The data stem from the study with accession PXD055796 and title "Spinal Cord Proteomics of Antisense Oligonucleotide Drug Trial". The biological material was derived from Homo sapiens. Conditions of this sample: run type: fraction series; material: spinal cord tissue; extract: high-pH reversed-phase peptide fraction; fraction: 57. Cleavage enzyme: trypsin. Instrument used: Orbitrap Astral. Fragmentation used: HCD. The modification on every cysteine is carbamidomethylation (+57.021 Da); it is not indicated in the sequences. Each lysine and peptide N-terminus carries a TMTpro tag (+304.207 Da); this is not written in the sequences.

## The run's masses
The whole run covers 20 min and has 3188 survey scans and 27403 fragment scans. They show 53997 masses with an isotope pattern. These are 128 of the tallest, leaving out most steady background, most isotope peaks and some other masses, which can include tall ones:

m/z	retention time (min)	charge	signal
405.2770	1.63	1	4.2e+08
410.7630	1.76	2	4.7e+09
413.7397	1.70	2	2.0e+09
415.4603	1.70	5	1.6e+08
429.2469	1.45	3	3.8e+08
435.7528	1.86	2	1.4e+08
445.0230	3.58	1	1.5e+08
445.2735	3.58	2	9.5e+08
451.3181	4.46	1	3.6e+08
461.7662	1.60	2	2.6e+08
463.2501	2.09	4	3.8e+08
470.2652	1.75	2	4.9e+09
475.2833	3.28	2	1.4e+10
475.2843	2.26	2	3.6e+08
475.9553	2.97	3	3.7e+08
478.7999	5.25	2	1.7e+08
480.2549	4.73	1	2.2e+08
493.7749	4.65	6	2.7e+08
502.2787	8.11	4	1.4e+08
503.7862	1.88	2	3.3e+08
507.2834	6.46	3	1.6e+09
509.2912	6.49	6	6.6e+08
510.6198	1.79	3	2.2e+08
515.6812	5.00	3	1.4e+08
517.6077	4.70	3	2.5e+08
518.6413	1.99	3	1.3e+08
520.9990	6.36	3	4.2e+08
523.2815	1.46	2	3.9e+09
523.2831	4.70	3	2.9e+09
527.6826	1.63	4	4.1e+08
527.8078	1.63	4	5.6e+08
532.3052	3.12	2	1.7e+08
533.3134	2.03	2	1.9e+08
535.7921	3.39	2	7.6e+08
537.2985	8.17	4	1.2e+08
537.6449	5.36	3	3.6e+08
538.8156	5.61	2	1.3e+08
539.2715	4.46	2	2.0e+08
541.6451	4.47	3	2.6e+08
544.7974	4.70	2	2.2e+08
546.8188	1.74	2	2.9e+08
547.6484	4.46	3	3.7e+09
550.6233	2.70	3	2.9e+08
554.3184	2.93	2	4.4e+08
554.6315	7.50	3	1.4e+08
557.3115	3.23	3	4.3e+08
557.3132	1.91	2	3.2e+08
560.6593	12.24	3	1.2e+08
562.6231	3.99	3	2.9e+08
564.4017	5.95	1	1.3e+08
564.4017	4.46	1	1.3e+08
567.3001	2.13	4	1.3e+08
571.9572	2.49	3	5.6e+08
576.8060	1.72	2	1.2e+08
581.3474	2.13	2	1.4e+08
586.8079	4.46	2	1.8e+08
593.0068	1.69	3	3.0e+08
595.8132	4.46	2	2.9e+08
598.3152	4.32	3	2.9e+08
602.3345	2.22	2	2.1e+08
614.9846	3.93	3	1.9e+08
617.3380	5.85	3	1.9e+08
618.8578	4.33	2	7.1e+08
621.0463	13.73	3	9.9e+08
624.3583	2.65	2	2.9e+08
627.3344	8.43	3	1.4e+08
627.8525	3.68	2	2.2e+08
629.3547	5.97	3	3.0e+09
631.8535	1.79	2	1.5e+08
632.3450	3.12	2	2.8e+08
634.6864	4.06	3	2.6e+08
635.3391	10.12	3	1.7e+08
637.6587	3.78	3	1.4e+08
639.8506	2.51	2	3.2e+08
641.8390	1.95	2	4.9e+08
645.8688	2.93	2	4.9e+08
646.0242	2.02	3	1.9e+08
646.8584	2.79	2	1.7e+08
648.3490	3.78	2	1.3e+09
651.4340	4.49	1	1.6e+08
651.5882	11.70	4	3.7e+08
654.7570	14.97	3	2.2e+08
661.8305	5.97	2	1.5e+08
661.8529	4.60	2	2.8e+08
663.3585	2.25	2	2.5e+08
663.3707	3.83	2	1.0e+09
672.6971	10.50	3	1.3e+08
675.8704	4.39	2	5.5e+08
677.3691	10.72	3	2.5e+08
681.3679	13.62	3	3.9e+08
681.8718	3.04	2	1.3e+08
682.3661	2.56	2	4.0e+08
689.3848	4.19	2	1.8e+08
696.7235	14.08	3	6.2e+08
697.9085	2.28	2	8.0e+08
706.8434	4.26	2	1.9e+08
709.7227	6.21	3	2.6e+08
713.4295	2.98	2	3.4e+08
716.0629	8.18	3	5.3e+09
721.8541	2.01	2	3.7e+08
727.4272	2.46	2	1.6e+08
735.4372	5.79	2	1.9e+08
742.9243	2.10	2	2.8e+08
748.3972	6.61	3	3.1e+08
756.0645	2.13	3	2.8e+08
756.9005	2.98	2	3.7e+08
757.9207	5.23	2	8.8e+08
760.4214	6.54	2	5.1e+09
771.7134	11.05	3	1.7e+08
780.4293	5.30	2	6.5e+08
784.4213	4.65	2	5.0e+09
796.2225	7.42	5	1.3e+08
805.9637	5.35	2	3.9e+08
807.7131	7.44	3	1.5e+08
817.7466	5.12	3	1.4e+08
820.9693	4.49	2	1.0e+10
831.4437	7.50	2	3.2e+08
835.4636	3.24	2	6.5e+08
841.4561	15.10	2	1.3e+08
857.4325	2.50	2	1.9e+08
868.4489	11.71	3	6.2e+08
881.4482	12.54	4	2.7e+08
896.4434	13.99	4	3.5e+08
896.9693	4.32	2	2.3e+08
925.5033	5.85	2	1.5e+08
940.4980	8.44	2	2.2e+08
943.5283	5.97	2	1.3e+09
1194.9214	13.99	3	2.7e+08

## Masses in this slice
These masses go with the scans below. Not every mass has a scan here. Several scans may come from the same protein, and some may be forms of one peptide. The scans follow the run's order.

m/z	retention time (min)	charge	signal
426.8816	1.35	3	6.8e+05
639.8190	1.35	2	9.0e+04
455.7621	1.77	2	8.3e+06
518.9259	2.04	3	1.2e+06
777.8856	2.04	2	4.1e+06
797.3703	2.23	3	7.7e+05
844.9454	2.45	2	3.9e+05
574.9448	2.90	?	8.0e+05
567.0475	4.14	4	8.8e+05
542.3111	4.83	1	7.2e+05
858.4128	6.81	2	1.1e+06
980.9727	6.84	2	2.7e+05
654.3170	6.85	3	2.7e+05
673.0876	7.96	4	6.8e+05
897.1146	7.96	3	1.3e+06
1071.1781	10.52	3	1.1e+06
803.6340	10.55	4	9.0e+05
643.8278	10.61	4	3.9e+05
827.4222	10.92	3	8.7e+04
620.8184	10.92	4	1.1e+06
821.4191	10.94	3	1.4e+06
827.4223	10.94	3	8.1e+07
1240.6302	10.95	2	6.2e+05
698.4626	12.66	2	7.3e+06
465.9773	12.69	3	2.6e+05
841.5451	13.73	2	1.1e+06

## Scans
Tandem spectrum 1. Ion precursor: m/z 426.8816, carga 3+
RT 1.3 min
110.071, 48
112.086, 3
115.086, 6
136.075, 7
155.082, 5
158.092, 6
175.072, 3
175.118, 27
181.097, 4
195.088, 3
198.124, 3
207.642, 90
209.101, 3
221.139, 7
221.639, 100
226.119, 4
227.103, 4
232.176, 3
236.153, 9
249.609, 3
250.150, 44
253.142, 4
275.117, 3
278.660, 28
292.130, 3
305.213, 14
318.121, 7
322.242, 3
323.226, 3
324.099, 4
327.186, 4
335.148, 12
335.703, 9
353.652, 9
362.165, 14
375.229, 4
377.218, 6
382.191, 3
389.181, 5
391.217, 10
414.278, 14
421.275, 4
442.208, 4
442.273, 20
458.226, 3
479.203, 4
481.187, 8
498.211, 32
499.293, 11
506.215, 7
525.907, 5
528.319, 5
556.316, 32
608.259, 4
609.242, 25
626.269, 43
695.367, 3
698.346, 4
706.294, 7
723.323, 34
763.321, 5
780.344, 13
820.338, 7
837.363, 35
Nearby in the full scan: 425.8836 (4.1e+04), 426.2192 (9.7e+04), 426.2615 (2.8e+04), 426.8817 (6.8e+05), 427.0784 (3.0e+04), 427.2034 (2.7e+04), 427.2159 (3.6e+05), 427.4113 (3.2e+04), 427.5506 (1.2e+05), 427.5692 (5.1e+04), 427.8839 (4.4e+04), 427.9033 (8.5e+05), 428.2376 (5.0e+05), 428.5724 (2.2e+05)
Peaks accounted for:
110.07	immonium H
112.09	immonium R-NH3
136.08	immonium Y
155.08	int GP
158.09	y1-NH3+
175.12	y1+
198.12	int PQ-CO
221.64	b1++
226.12	int PQ
249.61	y3++
250.15	b2++
278.66	b3++
292.13	int QY
305.21	tag ion
318.12	y2-NH3+
324.10	int YC
327.19	b4++
335.15	y2+
353.65	y5-NH3++
362.17	y5++
389.18	int PQY
391.22	b5++
414.28	a1+
442.27	b1+
481.19	y3-NH3+
498.21	y3+
499.29	b2+
528.32	a3+
556.32	b3+
608.26	y4-H2O+
609.24	y4-NH3+
626.27	y4+
706.29	y5-NH3+
723.32	y5+
763.32	y6-NH3+
780.34	y6+
820.34	y7-NH3+
837.36	y7+
Peptide: HGGPQYCR
Estimated probability: 0.99

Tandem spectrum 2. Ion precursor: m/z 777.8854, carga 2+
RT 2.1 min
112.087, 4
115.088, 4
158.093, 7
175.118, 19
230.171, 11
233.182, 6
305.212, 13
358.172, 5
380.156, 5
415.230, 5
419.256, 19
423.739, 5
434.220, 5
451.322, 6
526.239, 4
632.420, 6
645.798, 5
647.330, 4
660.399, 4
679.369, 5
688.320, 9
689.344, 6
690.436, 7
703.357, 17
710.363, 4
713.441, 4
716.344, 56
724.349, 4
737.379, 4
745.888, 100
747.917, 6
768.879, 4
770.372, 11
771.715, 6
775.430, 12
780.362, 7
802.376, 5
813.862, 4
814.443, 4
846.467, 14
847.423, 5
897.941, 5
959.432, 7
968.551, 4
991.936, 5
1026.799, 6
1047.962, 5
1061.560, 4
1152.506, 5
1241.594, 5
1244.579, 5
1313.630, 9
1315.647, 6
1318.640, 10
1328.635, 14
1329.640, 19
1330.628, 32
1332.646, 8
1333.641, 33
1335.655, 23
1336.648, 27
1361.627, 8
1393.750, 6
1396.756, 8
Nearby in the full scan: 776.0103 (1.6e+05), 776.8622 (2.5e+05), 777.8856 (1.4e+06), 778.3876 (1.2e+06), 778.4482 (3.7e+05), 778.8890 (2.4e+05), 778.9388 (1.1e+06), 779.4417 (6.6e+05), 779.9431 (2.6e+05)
Peaks accounted for:
112.09	immonium R-NH3
158.09	y1-NH3+
175.12	y1+
419.26	b1+
434.22	y3+
660.40	b3+
745.89	p-CH4SO++
768.88	p-H2O++
775.43	b4+
780.36	y6+
846.47	b5+
Peptide: NLQDAM(+15.99)QVCR
Estimated probability: 0.90

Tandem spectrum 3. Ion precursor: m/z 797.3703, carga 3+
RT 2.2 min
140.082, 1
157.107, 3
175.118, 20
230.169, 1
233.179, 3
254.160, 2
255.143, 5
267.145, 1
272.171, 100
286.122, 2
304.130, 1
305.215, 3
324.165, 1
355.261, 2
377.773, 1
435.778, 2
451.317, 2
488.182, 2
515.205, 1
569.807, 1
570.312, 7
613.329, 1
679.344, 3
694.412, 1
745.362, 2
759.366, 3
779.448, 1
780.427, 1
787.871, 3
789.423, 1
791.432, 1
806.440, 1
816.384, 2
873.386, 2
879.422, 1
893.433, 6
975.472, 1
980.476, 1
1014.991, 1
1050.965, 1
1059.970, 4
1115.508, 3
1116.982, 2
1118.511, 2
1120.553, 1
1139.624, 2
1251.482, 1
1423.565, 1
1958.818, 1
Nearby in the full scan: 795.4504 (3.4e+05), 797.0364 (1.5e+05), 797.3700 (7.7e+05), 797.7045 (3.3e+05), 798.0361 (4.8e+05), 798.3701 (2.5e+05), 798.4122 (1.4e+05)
Peaks accounted for:
157.11	y1-H2O+
175.12	y1+
254.16	y2-H2O+
255.14	y2-NH3+
272.17	y2+
286.12	int PGM
305.22	tag ion
488.18	int PGMSD
570.31	b5++
679.34	b7++
759.37	b8++
787.87	b9++
816.38	b10++
873.39	y9+
893.43	b12++
1050.97	b15-H2O++
1059.97	b15++
1139.62	b5+
1251.48	y12+
Peptide: KDDGDSMCGGPGMSDPR
Estimated probability: 0.99

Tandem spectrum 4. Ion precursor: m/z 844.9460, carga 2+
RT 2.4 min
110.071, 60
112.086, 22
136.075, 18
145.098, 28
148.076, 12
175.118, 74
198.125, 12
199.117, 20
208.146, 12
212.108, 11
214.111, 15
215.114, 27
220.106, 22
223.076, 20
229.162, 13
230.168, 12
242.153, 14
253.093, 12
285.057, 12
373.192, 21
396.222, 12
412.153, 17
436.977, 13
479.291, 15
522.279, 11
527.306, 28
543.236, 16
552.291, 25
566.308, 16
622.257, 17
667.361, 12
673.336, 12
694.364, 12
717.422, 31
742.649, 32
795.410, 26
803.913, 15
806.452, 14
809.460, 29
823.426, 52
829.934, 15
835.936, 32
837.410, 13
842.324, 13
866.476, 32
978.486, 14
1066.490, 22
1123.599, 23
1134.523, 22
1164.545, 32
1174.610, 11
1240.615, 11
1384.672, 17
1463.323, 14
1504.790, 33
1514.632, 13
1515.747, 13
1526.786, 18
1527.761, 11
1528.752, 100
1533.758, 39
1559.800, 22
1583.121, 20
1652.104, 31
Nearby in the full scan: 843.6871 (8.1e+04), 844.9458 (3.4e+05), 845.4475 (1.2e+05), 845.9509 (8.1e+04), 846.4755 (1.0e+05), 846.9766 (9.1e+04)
Peaks accounted for:
112.09	immonium R-NH3
175.12	y1+
215.11	y2-NH3+
566.31	b3+
809.46	y9+
835.94	p-H2O++
866.48	y10+
1123.60	y12+
Peptide: SSSEQGPGPAAALGR
Estimated probability: 0.90

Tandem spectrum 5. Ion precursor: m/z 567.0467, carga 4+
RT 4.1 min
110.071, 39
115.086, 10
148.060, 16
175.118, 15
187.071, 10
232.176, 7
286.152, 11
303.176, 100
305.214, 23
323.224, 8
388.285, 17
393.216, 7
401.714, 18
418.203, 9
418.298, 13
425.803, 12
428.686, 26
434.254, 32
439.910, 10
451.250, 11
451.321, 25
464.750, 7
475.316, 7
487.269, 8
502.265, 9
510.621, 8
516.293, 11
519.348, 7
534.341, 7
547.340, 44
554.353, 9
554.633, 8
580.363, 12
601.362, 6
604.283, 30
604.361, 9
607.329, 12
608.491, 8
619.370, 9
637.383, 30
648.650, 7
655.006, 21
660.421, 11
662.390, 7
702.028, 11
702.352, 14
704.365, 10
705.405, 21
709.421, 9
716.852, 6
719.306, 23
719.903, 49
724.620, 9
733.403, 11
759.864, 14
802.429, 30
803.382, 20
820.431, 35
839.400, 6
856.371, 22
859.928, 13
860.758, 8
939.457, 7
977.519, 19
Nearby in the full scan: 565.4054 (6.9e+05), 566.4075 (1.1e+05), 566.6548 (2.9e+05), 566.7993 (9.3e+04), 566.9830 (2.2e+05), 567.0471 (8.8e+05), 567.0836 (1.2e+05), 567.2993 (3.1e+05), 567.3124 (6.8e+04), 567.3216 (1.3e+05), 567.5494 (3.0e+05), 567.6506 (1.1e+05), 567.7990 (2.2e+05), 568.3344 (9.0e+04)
Peaks accounted for:
110.07	immonium H
175.12	y1+
286.15	y2-NH3+
303.18	y2+
305.21	tag ion
418.20	y3+
428.69	y6++
434.25	b1+
516.29	b8+++
519.35	a2+
547.34	b2+
554.63	b9+++
604.28	y4+
655.01	b11+++
660.42	b3+
702.35	y8++
705.41	b7++
719.31	y5+
759.86	y9++
803.38	y10++
856.37	y6+
859.93	y11++
977.52	b6+
Peptide: EILSDDKHDWDQR
Estimated probability: 0.99

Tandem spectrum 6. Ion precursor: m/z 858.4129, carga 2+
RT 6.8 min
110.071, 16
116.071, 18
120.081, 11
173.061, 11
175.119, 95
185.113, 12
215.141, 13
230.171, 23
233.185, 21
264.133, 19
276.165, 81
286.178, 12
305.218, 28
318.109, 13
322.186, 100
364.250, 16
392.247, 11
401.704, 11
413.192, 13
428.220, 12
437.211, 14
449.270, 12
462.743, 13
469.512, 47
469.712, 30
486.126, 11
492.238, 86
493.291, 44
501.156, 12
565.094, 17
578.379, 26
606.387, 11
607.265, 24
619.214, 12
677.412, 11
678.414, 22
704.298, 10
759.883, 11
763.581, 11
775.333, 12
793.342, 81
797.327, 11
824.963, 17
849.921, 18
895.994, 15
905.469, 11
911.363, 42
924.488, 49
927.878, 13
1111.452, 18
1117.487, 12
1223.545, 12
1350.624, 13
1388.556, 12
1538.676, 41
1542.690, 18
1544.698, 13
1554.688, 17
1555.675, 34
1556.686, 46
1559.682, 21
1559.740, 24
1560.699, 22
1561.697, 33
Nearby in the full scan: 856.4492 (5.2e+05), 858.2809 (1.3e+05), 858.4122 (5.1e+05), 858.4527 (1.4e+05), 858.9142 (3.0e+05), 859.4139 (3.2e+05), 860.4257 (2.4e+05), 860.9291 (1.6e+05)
Peaks accounted for:
175.12	y1+
276.17	y2+
286.18	int TLA
318.11	int AMD
364.25	a1+
392.25	b1+
492.24	y4+
493.29	b2+
578.38	a3+
607.27	y5+
677.41	b4+
775.33	y6-H2O+
793.34	y6+
905.47	b6-H2O+
1223.55	y10+
Peptide: STLAMDWDSETR
Estimated probability: 0.99

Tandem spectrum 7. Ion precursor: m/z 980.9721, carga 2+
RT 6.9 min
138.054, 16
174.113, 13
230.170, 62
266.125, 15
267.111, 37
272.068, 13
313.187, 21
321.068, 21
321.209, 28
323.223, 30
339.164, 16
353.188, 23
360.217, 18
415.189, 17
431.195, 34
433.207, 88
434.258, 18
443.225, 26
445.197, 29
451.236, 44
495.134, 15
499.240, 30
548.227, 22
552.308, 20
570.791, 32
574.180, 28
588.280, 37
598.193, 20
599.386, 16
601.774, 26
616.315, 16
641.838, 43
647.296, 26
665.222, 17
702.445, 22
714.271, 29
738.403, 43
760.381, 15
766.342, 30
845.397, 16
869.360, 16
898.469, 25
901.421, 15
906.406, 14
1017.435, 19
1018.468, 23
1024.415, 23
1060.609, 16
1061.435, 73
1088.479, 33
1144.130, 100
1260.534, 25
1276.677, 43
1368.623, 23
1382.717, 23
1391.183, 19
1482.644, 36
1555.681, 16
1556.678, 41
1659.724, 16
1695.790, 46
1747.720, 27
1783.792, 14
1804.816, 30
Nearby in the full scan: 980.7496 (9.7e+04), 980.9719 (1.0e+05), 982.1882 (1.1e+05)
Peaks accounted for:
415.19	y3-H2O+
433.21	y3+
548.23	y4+
647.30	y5+
760.38	y6+
1017.44	b5+
1088.48	b6+
1555.68	y12+
Peptide: TCCYQALLVDEER
Estimated probability: 0.90

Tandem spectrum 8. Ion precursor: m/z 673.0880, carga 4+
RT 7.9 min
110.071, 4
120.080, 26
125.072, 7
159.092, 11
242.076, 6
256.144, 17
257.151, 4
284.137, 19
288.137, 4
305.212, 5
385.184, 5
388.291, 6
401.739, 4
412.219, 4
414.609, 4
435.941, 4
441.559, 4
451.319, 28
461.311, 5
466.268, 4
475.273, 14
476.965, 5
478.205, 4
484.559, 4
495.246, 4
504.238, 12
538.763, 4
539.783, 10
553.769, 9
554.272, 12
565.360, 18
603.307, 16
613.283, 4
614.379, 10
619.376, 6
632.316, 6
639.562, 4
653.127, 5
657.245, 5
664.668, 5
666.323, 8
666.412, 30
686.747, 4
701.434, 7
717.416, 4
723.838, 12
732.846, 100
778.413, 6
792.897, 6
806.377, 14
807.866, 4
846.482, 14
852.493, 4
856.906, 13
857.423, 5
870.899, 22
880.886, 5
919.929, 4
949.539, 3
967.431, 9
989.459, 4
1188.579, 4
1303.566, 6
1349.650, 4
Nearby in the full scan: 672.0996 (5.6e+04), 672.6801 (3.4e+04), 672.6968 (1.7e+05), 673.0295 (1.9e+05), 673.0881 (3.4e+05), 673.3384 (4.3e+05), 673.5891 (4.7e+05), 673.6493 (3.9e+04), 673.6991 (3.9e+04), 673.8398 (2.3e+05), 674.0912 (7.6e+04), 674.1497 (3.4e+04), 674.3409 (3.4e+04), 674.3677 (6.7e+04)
Peaks accounted for:
120.08	immonium F
159.09	immonium W
256.14	int PW-CO
284.14	int PW
305.21	tag ion
385.18	int PWT
451.32	y1+
466.27	y5-H2O++
475.27	y5++
504.24	b6++
553.77	b7++
554.27	b7++ 13C
565.36	y2+
603.31	b8++
666.32	b10-H2O++
666.41	y3+
723.84	b11-H2O++
732.85	b11++
806.38	b12++
852.49	y4+
870.90	b13++
949.54	y5+
989.46	b6-H2O+
1188.58	b8-NH3+
1349.65	b10+
Peptide: DRDDNSVVGSDFEPWTNK
Estimated probability: 0.99

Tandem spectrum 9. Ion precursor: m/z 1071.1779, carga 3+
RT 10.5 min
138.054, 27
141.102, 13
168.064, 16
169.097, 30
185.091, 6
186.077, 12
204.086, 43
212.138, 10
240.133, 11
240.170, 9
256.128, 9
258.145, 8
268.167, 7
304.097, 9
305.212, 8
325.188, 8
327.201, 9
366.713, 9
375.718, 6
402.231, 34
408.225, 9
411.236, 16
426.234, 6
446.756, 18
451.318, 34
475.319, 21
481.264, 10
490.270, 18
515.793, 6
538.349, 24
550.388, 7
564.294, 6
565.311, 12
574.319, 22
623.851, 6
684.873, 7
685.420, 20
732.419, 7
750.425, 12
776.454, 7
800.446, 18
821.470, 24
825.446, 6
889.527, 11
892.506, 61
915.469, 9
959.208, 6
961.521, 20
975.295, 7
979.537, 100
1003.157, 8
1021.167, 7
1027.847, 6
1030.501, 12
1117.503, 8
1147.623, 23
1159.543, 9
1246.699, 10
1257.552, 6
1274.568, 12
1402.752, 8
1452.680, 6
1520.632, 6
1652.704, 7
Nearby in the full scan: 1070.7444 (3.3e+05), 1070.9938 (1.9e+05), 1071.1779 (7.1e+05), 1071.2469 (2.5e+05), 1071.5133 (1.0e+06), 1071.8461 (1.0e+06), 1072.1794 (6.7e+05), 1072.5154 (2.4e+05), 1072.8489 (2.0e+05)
Peaks accounted for:
141.10	int PA-CO
169.10	int PA
185.09	int SP
240.13	int VGT-H2O
256.13	int ASP
258.15	int VGT
268.17	int PAV
304.10	int GMD
305.21	tag ion
325.19	int PAVG
426.23	int PAVGT
451.32	y1+
475.32	b2+
538.35	y2+
685.42	y3+
732.42	b5-H2O+
750.43	b5+
800.45	y4+
821.47	b6+
892.51	b7+
915.47	y5+
961.52	b8-H2O+
979.54	b8+
1030.50	y6+
1147.62	b10+
1159.54	y7+
1246.70	b11+
1257.55	y8-NH3+
1274.57	y8+
1520.63	y10+
Peptide: GISTSAASPAVGTVGMDMDEDDDFSK
Estimated probability: 0.99

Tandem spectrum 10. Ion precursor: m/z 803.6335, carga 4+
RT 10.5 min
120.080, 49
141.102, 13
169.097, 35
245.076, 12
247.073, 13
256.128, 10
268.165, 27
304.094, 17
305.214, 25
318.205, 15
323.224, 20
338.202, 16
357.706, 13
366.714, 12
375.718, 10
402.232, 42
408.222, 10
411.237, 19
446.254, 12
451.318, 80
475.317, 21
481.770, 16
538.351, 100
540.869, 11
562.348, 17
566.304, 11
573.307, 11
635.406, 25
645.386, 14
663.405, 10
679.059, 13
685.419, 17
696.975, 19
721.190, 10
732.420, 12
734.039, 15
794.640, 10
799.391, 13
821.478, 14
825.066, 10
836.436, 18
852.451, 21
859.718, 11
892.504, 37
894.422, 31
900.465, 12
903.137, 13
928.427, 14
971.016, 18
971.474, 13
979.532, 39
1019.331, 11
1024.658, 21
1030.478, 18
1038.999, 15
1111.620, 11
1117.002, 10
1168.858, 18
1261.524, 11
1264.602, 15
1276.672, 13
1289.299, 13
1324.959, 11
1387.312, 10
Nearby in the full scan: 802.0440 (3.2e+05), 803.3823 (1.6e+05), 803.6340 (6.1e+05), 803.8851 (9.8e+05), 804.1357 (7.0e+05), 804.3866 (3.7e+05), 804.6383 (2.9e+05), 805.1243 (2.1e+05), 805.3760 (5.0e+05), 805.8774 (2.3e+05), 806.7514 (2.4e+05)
The same neutral mass as scan 9, at another charge and at about the same time. Recurring here: scan 9's b2+, b6+, b7+, b8+, y1+, y2+ and y3+.
Peaks accounted for:
120.08	immonium F
256.13	int ASP
268.17	int PAV
304.09	int GMD
305.21	tag ion
451.32	y1+
475.32	b2+
538.35	y2+
562.35	b3+
635.41	a4+
645.39	b4-H2O+
663.41	b4+
685.42	y3+
732.42	b5-H2O+
799.39	p-NH3++++
821.48	b6+
892.50	b7+
979.53	b8+
1117.00	y18++
Peptide: GISTSAASPAVGTVGMDMDEDDDFSK
Estimated probability: 0.90

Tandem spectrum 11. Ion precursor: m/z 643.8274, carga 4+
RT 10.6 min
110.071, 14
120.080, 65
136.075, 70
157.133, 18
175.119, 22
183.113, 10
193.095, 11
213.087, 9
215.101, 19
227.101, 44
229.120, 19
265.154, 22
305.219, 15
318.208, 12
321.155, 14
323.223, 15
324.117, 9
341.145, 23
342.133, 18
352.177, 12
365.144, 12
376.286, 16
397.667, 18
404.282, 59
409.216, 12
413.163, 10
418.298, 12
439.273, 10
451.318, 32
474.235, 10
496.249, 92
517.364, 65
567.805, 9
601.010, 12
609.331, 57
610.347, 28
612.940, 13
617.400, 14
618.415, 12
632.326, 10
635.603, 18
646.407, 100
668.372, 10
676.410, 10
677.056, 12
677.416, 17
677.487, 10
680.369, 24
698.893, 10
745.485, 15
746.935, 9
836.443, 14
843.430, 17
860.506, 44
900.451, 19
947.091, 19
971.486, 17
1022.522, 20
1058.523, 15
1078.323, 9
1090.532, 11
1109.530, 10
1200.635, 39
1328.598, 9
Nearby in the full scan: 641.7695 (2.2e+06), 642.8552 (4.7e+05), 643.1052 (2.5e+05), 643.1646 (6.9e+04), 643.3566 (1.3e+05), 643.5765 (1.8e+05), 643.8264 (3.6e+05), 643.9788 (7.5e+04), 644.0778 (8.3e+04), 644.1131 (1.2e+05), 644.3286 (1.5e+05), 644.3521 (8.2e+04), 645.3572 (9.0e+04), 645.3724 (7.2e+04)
Peaks accounted for:
136.08	immonium Y
175.12	y1+
213.09	int DP
215.10	int VD
227.10	int PE
321.16	y2-NH3+
341.15	int PEN
376.29	a1+
404.28	b1+
409.22	y3+
496.25	y4+
517.36	b2+
609.33	y5+
618.42	a3+
646.41	b3+
680.37	y6+
843.43	y7+
860.51	b5+
900.45	y8+
971.49	y9+
1058.52	y10+
1200.64	b8+
Peptide: VLEVDPENPESSAGYAISAYR with an M+1 precursor
Estimated probability: 0.99

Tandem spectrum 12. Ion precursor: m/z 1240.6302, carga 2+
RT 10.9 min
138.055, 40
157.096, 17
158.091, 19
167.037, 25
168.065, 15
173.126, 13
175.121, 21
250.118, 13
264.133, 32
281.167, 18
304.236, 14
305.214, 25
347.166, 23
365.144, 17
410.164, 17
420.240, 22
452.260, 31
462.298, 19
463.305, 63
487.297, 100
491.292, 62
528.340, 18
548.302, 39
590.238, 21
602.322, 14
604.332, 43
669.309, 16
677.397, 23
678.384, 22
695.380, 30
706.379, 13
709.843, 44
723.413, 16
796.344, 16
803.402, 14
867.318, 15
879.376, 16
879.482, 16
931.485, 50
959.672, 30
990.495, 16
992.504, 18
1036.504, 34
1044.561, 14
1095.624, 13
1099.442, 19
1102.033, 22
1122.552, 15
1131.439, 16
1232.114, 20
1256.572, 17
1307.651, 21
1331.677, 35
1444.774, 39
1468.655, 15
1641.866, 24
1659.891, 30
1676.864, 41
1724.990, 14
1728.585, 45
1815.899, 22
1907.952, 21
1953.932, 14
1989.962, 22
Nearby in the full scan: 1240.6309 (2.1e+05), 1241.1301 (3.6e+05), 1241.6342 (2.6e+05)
Peaks accounted for:
158.09	y1-NH3+
175.12	y1+
305.21	tag ion
463.31	a1+
487.30	y4+
491.29	b1+
602.32	y5+
678.38	a3+
706.38	b3+
803.40	b4-H2O+
931.49	y8+
1036.50	b6+
1044.56	y9+
1232.11	p-NH3++
1307.65	b9+
1331.68	y12+
1444.77	y13+
1641.87	y15-H2O+
1989.96	y18+
Peptide: WNTDNTLGTEITVEDQLAR
Estimated probability: 0.99

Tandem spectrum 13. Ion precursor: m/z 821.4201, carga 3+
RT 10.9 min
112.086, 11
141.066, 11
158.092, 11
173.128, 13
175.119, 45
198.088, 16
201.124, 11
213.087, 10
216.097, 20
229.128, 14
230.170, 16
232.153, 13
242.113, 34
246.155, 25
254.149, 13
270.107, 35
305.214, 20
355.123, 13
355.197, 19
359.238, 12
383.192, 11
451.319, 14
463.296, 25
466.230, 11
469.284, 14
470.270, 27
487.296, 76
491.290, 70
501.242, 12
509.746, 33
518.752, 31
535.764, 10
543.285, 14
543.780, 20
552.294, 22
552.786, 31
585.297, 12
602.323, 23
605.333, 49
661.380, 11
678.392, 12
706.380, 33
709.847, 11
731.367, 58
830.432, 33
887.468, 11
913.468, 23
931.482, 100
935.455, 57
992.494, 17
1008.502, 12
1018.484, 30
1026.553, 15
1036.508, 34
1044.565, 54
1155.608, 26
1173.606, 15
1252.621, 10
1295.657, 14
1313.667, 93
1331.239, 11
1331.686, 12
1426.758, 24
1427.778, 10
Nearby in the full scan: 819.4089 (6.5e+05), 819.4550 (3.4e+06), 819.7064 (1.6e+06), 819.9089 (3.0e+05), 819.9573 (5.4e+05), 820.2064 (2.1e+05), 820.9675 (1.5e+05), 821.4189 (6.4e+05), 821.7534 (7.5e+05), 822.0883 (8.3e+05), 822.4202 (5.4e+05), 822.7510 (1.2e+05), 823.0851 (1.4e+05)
Peaks accounted for: none
Peptide: no peptide assigned

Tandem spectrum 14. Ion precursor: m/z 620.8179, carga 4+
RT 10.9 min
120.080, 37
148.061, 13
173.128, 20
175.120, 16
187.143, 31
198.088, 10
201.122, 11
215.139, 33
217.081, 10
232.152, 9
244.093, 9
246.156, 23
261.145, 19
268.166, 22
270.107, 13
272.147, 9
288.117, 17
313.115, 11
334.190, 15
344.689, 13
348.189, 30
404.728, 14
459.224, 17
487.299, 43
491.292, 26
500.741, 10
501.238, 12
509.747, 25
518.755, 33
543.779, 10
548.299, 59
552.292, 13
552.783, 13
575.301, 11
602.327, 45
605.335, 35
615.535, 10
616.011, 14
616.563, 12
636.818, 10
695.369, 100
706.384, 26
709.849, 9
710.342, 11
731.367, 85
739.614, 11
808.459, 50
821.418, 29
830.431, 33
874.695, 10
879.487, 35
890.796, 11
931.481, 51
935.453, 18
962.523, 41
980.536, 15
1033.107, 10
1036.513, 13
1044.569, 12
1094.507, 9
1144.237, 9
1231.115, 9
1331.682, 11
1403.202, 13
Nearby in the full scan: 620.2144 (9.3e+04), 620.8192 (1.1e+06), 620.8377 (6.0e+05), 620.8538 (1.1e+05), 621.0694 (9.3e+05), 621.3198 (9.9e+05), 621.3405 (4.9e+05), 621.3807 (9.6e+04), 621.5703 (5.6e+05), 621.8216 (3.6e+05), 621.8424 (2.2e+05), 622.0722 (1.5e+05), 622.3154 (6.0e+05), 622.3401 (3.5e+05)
The same neutral mass as scan 12, in a different charge state and at about the same time. Shared peaks include scan 12's b3+, b6+, y1+, y4+, y5+, y8+, y9+ and y12+.
Peaks accounted for:
175.12	y1+
246.16	y2+
270.11	int GTE-H2O
288.12	int GTE
487.30	y4+
491.29	b1+
602.33	y5+
605.34	b2+
616.56	p-NH3++++
706.38	b3+
731.37	y6+
821.42	b4+
830.43	y7+
931.48	y8+
935.45	b5+
1036.51	b6+
1044.57	y9+
1331.68	y12+
Peptide: WNTDNTLGTEITVEDQLAR
Estimated probability: 0.99

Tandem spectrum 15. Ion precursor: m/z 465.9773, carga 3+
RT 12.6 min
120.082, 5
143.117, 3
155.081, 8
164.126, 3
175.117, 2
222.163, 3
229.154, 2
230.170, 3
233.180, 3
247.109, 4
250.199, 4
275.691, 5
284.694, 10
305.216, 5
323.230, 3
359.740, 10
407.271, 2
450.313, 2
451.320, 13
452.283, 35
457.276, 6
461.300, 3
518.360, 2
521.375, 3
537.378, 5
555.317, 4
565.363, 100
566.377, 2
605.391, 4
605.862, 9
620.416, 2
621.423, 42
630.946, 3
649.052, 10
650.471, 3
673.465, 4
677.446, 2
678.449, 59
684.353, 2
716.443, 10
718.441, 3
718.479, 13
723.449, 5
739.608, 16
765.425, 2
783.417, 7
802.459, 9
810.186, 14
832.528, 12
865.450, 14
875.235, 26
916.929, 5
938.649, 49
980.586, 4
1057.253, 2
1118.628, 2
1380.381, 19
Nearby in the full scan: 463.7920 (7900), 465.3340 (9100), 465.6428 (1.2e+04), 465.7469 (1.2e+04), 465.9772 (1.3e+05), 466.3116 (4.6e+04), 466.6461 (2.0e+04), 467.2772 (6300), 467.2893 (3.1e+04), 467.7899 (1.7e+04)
Peaks accounted for:
120.08	immonium F
155.08	int PG
305.22	tag ion
359.74	y4++
451.32	y1+
452.28	b1+
537.38	a2+
565.36	b2+
621.42	y3+
678.45	b3+
718.48	y4+
832.53	b5+
Peptide: FIIPGLK
Estimated probability: 0.99

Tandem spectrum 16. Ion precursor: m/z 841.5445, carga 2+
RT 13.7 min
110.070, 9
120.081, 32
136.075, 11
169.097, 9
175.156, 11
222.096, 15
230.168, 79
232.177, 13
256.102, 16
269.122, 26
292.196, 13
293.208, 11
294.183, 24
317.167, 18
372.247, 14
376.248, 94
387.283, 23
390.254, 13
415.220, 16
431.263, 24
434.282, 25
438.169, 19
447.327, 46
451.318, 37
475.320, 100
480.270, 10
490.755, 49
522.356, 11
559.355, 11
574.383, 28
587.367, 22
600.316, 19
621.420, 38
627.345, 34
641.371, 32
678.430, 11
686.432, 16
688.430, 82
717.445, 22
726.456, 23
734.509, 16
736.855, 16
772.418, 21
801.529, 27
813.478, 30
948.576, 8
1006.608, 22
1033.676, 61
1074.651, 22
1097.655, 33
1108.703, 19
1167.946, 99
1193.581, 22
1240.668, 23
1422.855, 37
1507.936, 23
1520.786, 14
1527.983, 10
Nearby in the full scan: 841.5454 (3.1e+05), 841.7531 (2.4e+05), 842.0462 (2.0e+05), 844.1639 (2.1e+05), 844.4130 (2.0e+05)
Peaks accounted for:
120.08	immonium F
376.25	b1+
431.26	int FLVA
447.33	a2+
451.32	y1+
475.32	b2+
522.36	y2+
574.38	b3+
621.42	y3+
688.43	b4+
734.51	y4+
948.58	b6+
1108.70	y7+
Peptide: AVVNIFLVAK
Estimated probability: 0.99

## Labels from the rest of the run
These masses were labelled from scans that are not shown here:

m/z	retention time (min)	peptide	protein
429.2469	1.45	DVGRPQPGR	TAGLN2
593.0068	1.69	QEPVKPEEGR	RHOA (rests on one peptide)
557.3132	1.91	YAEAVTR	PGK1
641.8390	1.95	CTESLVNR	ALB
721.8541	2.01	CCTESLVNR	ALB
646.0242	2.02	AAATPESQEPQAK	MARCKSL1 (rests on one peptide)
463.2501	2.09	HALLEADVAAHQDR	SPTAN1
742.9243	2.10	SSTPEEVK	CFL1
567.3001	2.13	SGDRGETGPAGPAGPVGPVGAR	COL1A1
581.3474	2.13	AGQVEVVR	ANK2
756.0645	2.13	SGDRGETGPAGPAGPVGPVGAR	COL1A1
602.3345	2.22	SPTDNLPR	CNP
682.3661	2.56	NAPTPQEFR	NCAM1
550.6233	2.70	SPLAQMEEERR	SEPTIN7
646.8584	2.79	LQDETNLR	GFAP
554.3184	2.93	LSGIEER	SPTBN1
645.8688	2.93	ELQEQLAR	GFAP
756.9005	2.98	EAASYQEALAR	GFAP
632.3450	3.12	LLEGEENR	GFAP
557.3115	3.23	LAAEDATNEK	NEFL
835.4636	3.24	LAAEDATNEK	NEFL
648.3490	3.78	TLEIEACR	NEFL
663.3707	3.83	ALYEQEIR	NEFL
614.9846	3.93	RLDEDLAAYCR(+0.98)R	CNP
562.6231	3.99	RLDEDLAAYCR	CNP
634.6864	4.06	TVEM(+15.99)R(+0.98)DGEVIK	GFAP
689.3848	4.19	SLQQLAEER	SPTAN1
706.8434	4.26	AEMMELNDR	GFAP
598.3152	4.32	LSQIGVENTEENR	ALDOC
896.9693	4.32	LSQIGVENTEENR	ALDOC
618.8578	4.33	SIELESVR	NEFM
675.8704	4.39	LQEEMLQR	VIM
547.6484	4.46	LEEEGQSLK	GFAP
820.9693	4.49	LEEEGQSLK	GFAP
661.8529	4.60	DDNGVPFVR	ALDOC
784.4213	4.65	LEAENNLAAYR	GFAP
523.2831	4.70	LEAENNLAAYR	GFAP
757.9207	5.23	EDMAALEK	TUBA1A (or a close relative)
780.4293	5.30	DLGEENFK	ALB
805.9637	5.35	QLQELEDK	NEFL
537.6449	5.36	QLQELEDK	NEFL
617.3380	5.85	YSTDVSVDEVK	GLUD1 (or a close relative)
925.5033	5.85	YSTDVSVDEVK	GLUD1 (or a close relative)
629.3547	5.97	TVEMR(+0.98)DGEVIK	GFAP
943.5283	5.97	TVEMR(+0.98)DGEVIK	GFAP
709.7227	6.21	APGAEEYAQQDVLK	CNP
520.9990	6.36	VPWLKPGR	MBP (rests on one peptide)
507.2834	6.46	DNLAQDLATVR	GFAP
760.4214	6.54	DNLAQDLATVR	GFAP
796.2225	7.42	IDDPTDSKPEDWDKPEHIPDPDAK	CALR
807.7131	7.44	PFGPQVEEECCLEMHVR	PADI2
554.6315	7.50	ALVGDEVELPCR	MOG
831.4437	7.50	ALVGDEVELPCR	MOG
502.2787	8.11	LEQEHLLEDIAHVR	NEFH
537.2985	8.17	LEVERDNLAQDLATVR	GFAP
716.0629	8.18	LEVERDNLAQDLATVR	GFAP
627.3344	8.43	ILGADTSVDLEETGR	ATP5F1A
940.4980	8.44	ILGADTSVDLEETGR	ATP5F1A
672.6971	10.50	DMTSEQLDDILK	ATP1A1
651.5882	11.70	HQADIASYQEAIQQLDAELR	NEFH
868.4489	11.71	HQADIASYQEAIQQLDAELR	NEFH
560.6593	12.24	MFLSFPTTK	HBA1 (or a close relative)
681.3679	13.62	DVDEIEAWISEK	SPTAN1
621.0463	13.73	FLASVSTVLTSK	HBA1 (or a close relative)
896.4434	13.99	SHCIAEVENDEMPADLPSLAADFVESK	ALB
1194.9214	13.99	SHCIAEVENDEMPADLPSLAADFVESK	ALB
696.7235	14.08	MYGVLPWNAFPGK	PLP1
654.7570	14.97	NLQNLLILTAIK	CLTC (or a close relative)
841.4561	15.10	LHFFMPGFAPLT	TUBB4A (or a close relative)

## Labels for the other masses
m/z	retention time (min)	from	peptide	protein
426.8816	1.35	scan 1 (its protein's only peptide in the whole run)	HGGPQYCR	PTGES (rests on one peptide)
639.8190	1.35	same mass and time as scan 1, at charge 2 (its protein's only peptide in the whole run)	HGGPQYCR	PTGES (rests on one peptide)
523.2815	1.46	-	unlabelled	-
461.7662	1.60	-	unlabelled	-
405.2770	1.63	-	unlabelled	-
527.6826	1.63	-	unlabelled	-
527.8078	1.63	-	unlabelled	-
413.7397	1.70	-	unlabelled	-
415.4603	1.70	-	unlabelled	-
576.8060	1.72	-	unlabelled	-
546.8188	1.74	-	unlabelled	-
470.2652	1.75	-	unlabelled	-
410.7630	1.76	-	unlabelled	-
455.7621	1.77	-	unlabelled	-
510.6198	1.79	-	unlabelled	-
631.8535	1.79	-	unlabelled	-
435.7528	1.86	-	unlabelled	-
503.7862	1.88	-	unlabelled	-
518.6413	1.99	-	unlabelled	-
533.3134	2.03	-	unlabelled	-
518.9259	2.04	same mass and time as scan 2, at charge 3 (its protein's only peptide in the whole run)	NLQDAM(+15.99)QVCR	CCT3 (rests on one peptide)
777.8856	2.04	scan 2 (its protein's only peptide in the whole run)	NLQDAM(+15.99)QVCR	CCT3 (rests on one peptide)
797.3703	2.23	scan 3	KDDGDSMCGGPGMSDPR	CLASP2
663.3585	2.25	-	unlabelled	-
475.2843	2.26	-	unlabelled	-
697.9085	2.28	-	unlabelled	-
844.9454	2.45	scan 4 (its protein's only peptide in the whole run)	SSSEQGPGPAAALGR	DNLZ (rests on one peptide)
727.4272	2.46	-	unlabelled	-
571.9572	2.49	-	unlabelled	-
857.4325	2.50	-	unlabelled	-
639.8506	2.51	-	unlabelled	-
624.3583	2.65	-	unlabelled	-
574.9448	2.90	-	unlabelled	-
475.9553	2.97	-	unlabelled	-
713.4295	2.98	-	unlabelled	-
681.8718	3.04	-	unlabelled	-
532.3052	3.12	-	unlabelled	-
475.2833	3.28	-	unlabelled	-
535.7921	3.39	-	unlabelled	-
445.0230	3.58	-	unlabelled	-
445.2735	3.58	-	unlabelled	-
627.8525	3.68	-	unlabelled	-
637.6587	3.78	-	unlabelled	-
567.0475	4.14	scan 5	EILSDDKHDWDQR	CLASP2
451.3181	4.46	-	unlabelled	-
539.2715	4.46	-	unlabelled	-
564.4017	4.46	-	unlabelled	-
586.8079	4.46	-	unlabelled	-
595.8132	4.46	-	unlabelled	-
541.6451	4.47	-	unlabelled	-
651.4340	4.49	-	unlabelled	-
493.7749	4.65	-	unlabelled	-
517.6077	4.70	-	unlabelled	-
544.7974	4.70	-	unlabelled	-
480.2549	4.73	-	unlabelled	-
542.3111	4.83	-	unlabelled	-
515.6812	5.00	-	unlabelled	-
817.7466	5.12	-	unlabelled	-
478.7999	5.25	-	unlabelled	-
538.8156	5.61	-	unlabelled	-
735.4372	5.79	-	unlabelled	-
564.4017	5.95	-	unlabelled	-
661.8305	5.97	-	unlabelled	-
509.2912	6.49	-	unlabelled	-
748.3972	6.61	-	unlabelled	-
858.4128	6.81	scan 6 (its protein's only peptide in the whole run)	STLAMDWDSETR	USP4 (rests on one peptide)
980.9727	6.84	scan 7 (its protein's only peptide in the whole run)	TCCYQALLVDEER	SEMA3B (rests on one peptide)
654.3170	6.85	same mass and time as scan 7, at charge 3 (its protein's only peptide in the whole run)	TCCYQALLVDEER	SEMA3B (rests on one peptide)
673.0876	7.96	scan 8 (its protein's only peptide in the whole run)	DRDDNSVVGSDFEPWTNK	VPS35L (rests on one peptide)
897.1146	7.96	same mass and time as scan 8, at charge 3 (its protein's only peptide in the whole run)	DRDDNSVVGSDFEPWTNK	VPS35L (rests on one peptide)
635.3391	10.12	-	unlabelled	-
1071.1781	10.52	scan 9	GISTSAASPAVGTVGMDMDEDDDFSK	APOB
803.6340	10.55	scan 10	GISTSAASPAVGTVGMDMDEDDDFSK	APOB
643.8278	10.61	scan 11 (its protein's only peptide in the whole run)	VLEVDPENPESSAGYAISAYR with an M+1 precursor	IFIT1 (rests on one peptide)
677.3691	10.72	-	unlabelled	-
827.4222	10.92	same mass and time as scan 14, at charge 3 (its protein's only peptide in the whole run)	WNTDNTLGTEITVEDQLAR	VDAC1 (rests on one peptide)
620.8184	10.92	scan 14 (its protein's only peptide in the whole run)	WNTDNTLGTEITVEDQLAR	VDAC1 (rests on one peptide)
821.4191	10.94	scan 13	unlabelled	-
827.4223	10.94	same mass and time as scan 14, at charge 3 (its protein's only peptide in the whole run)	WNTDNTLGTEITVEDQLAR	VDAC1 (rests on one peptide)
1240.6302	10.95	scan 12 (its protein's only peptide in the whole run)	WNTDNTLGTEITVEDQLAR	VDAC1 (rests on one peptide)
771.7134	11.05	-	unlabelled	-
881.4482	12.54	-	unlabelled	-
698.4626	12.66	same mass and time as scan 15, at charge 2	FIIPGLK	APOB
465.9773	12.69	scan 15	FIIPGLK	APOB
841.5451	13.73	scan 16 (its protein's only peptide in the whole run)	AVVNIFLVAK	SLC32A1 (rests on one peptide)

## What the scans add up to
- Scans 3 and 5: 2 peptides of CLIP-associating protein 2 (CLASP2, O75122). These scans cover residues 97-109 and 969-985 of its 1294 residues.
- Scans 9, 10 and 15: 2 peptides of Apolipoprotein B-100 (APOB, P04114). These scans cover residues 3730-3736 and 3996-4021 of its 4563 residues.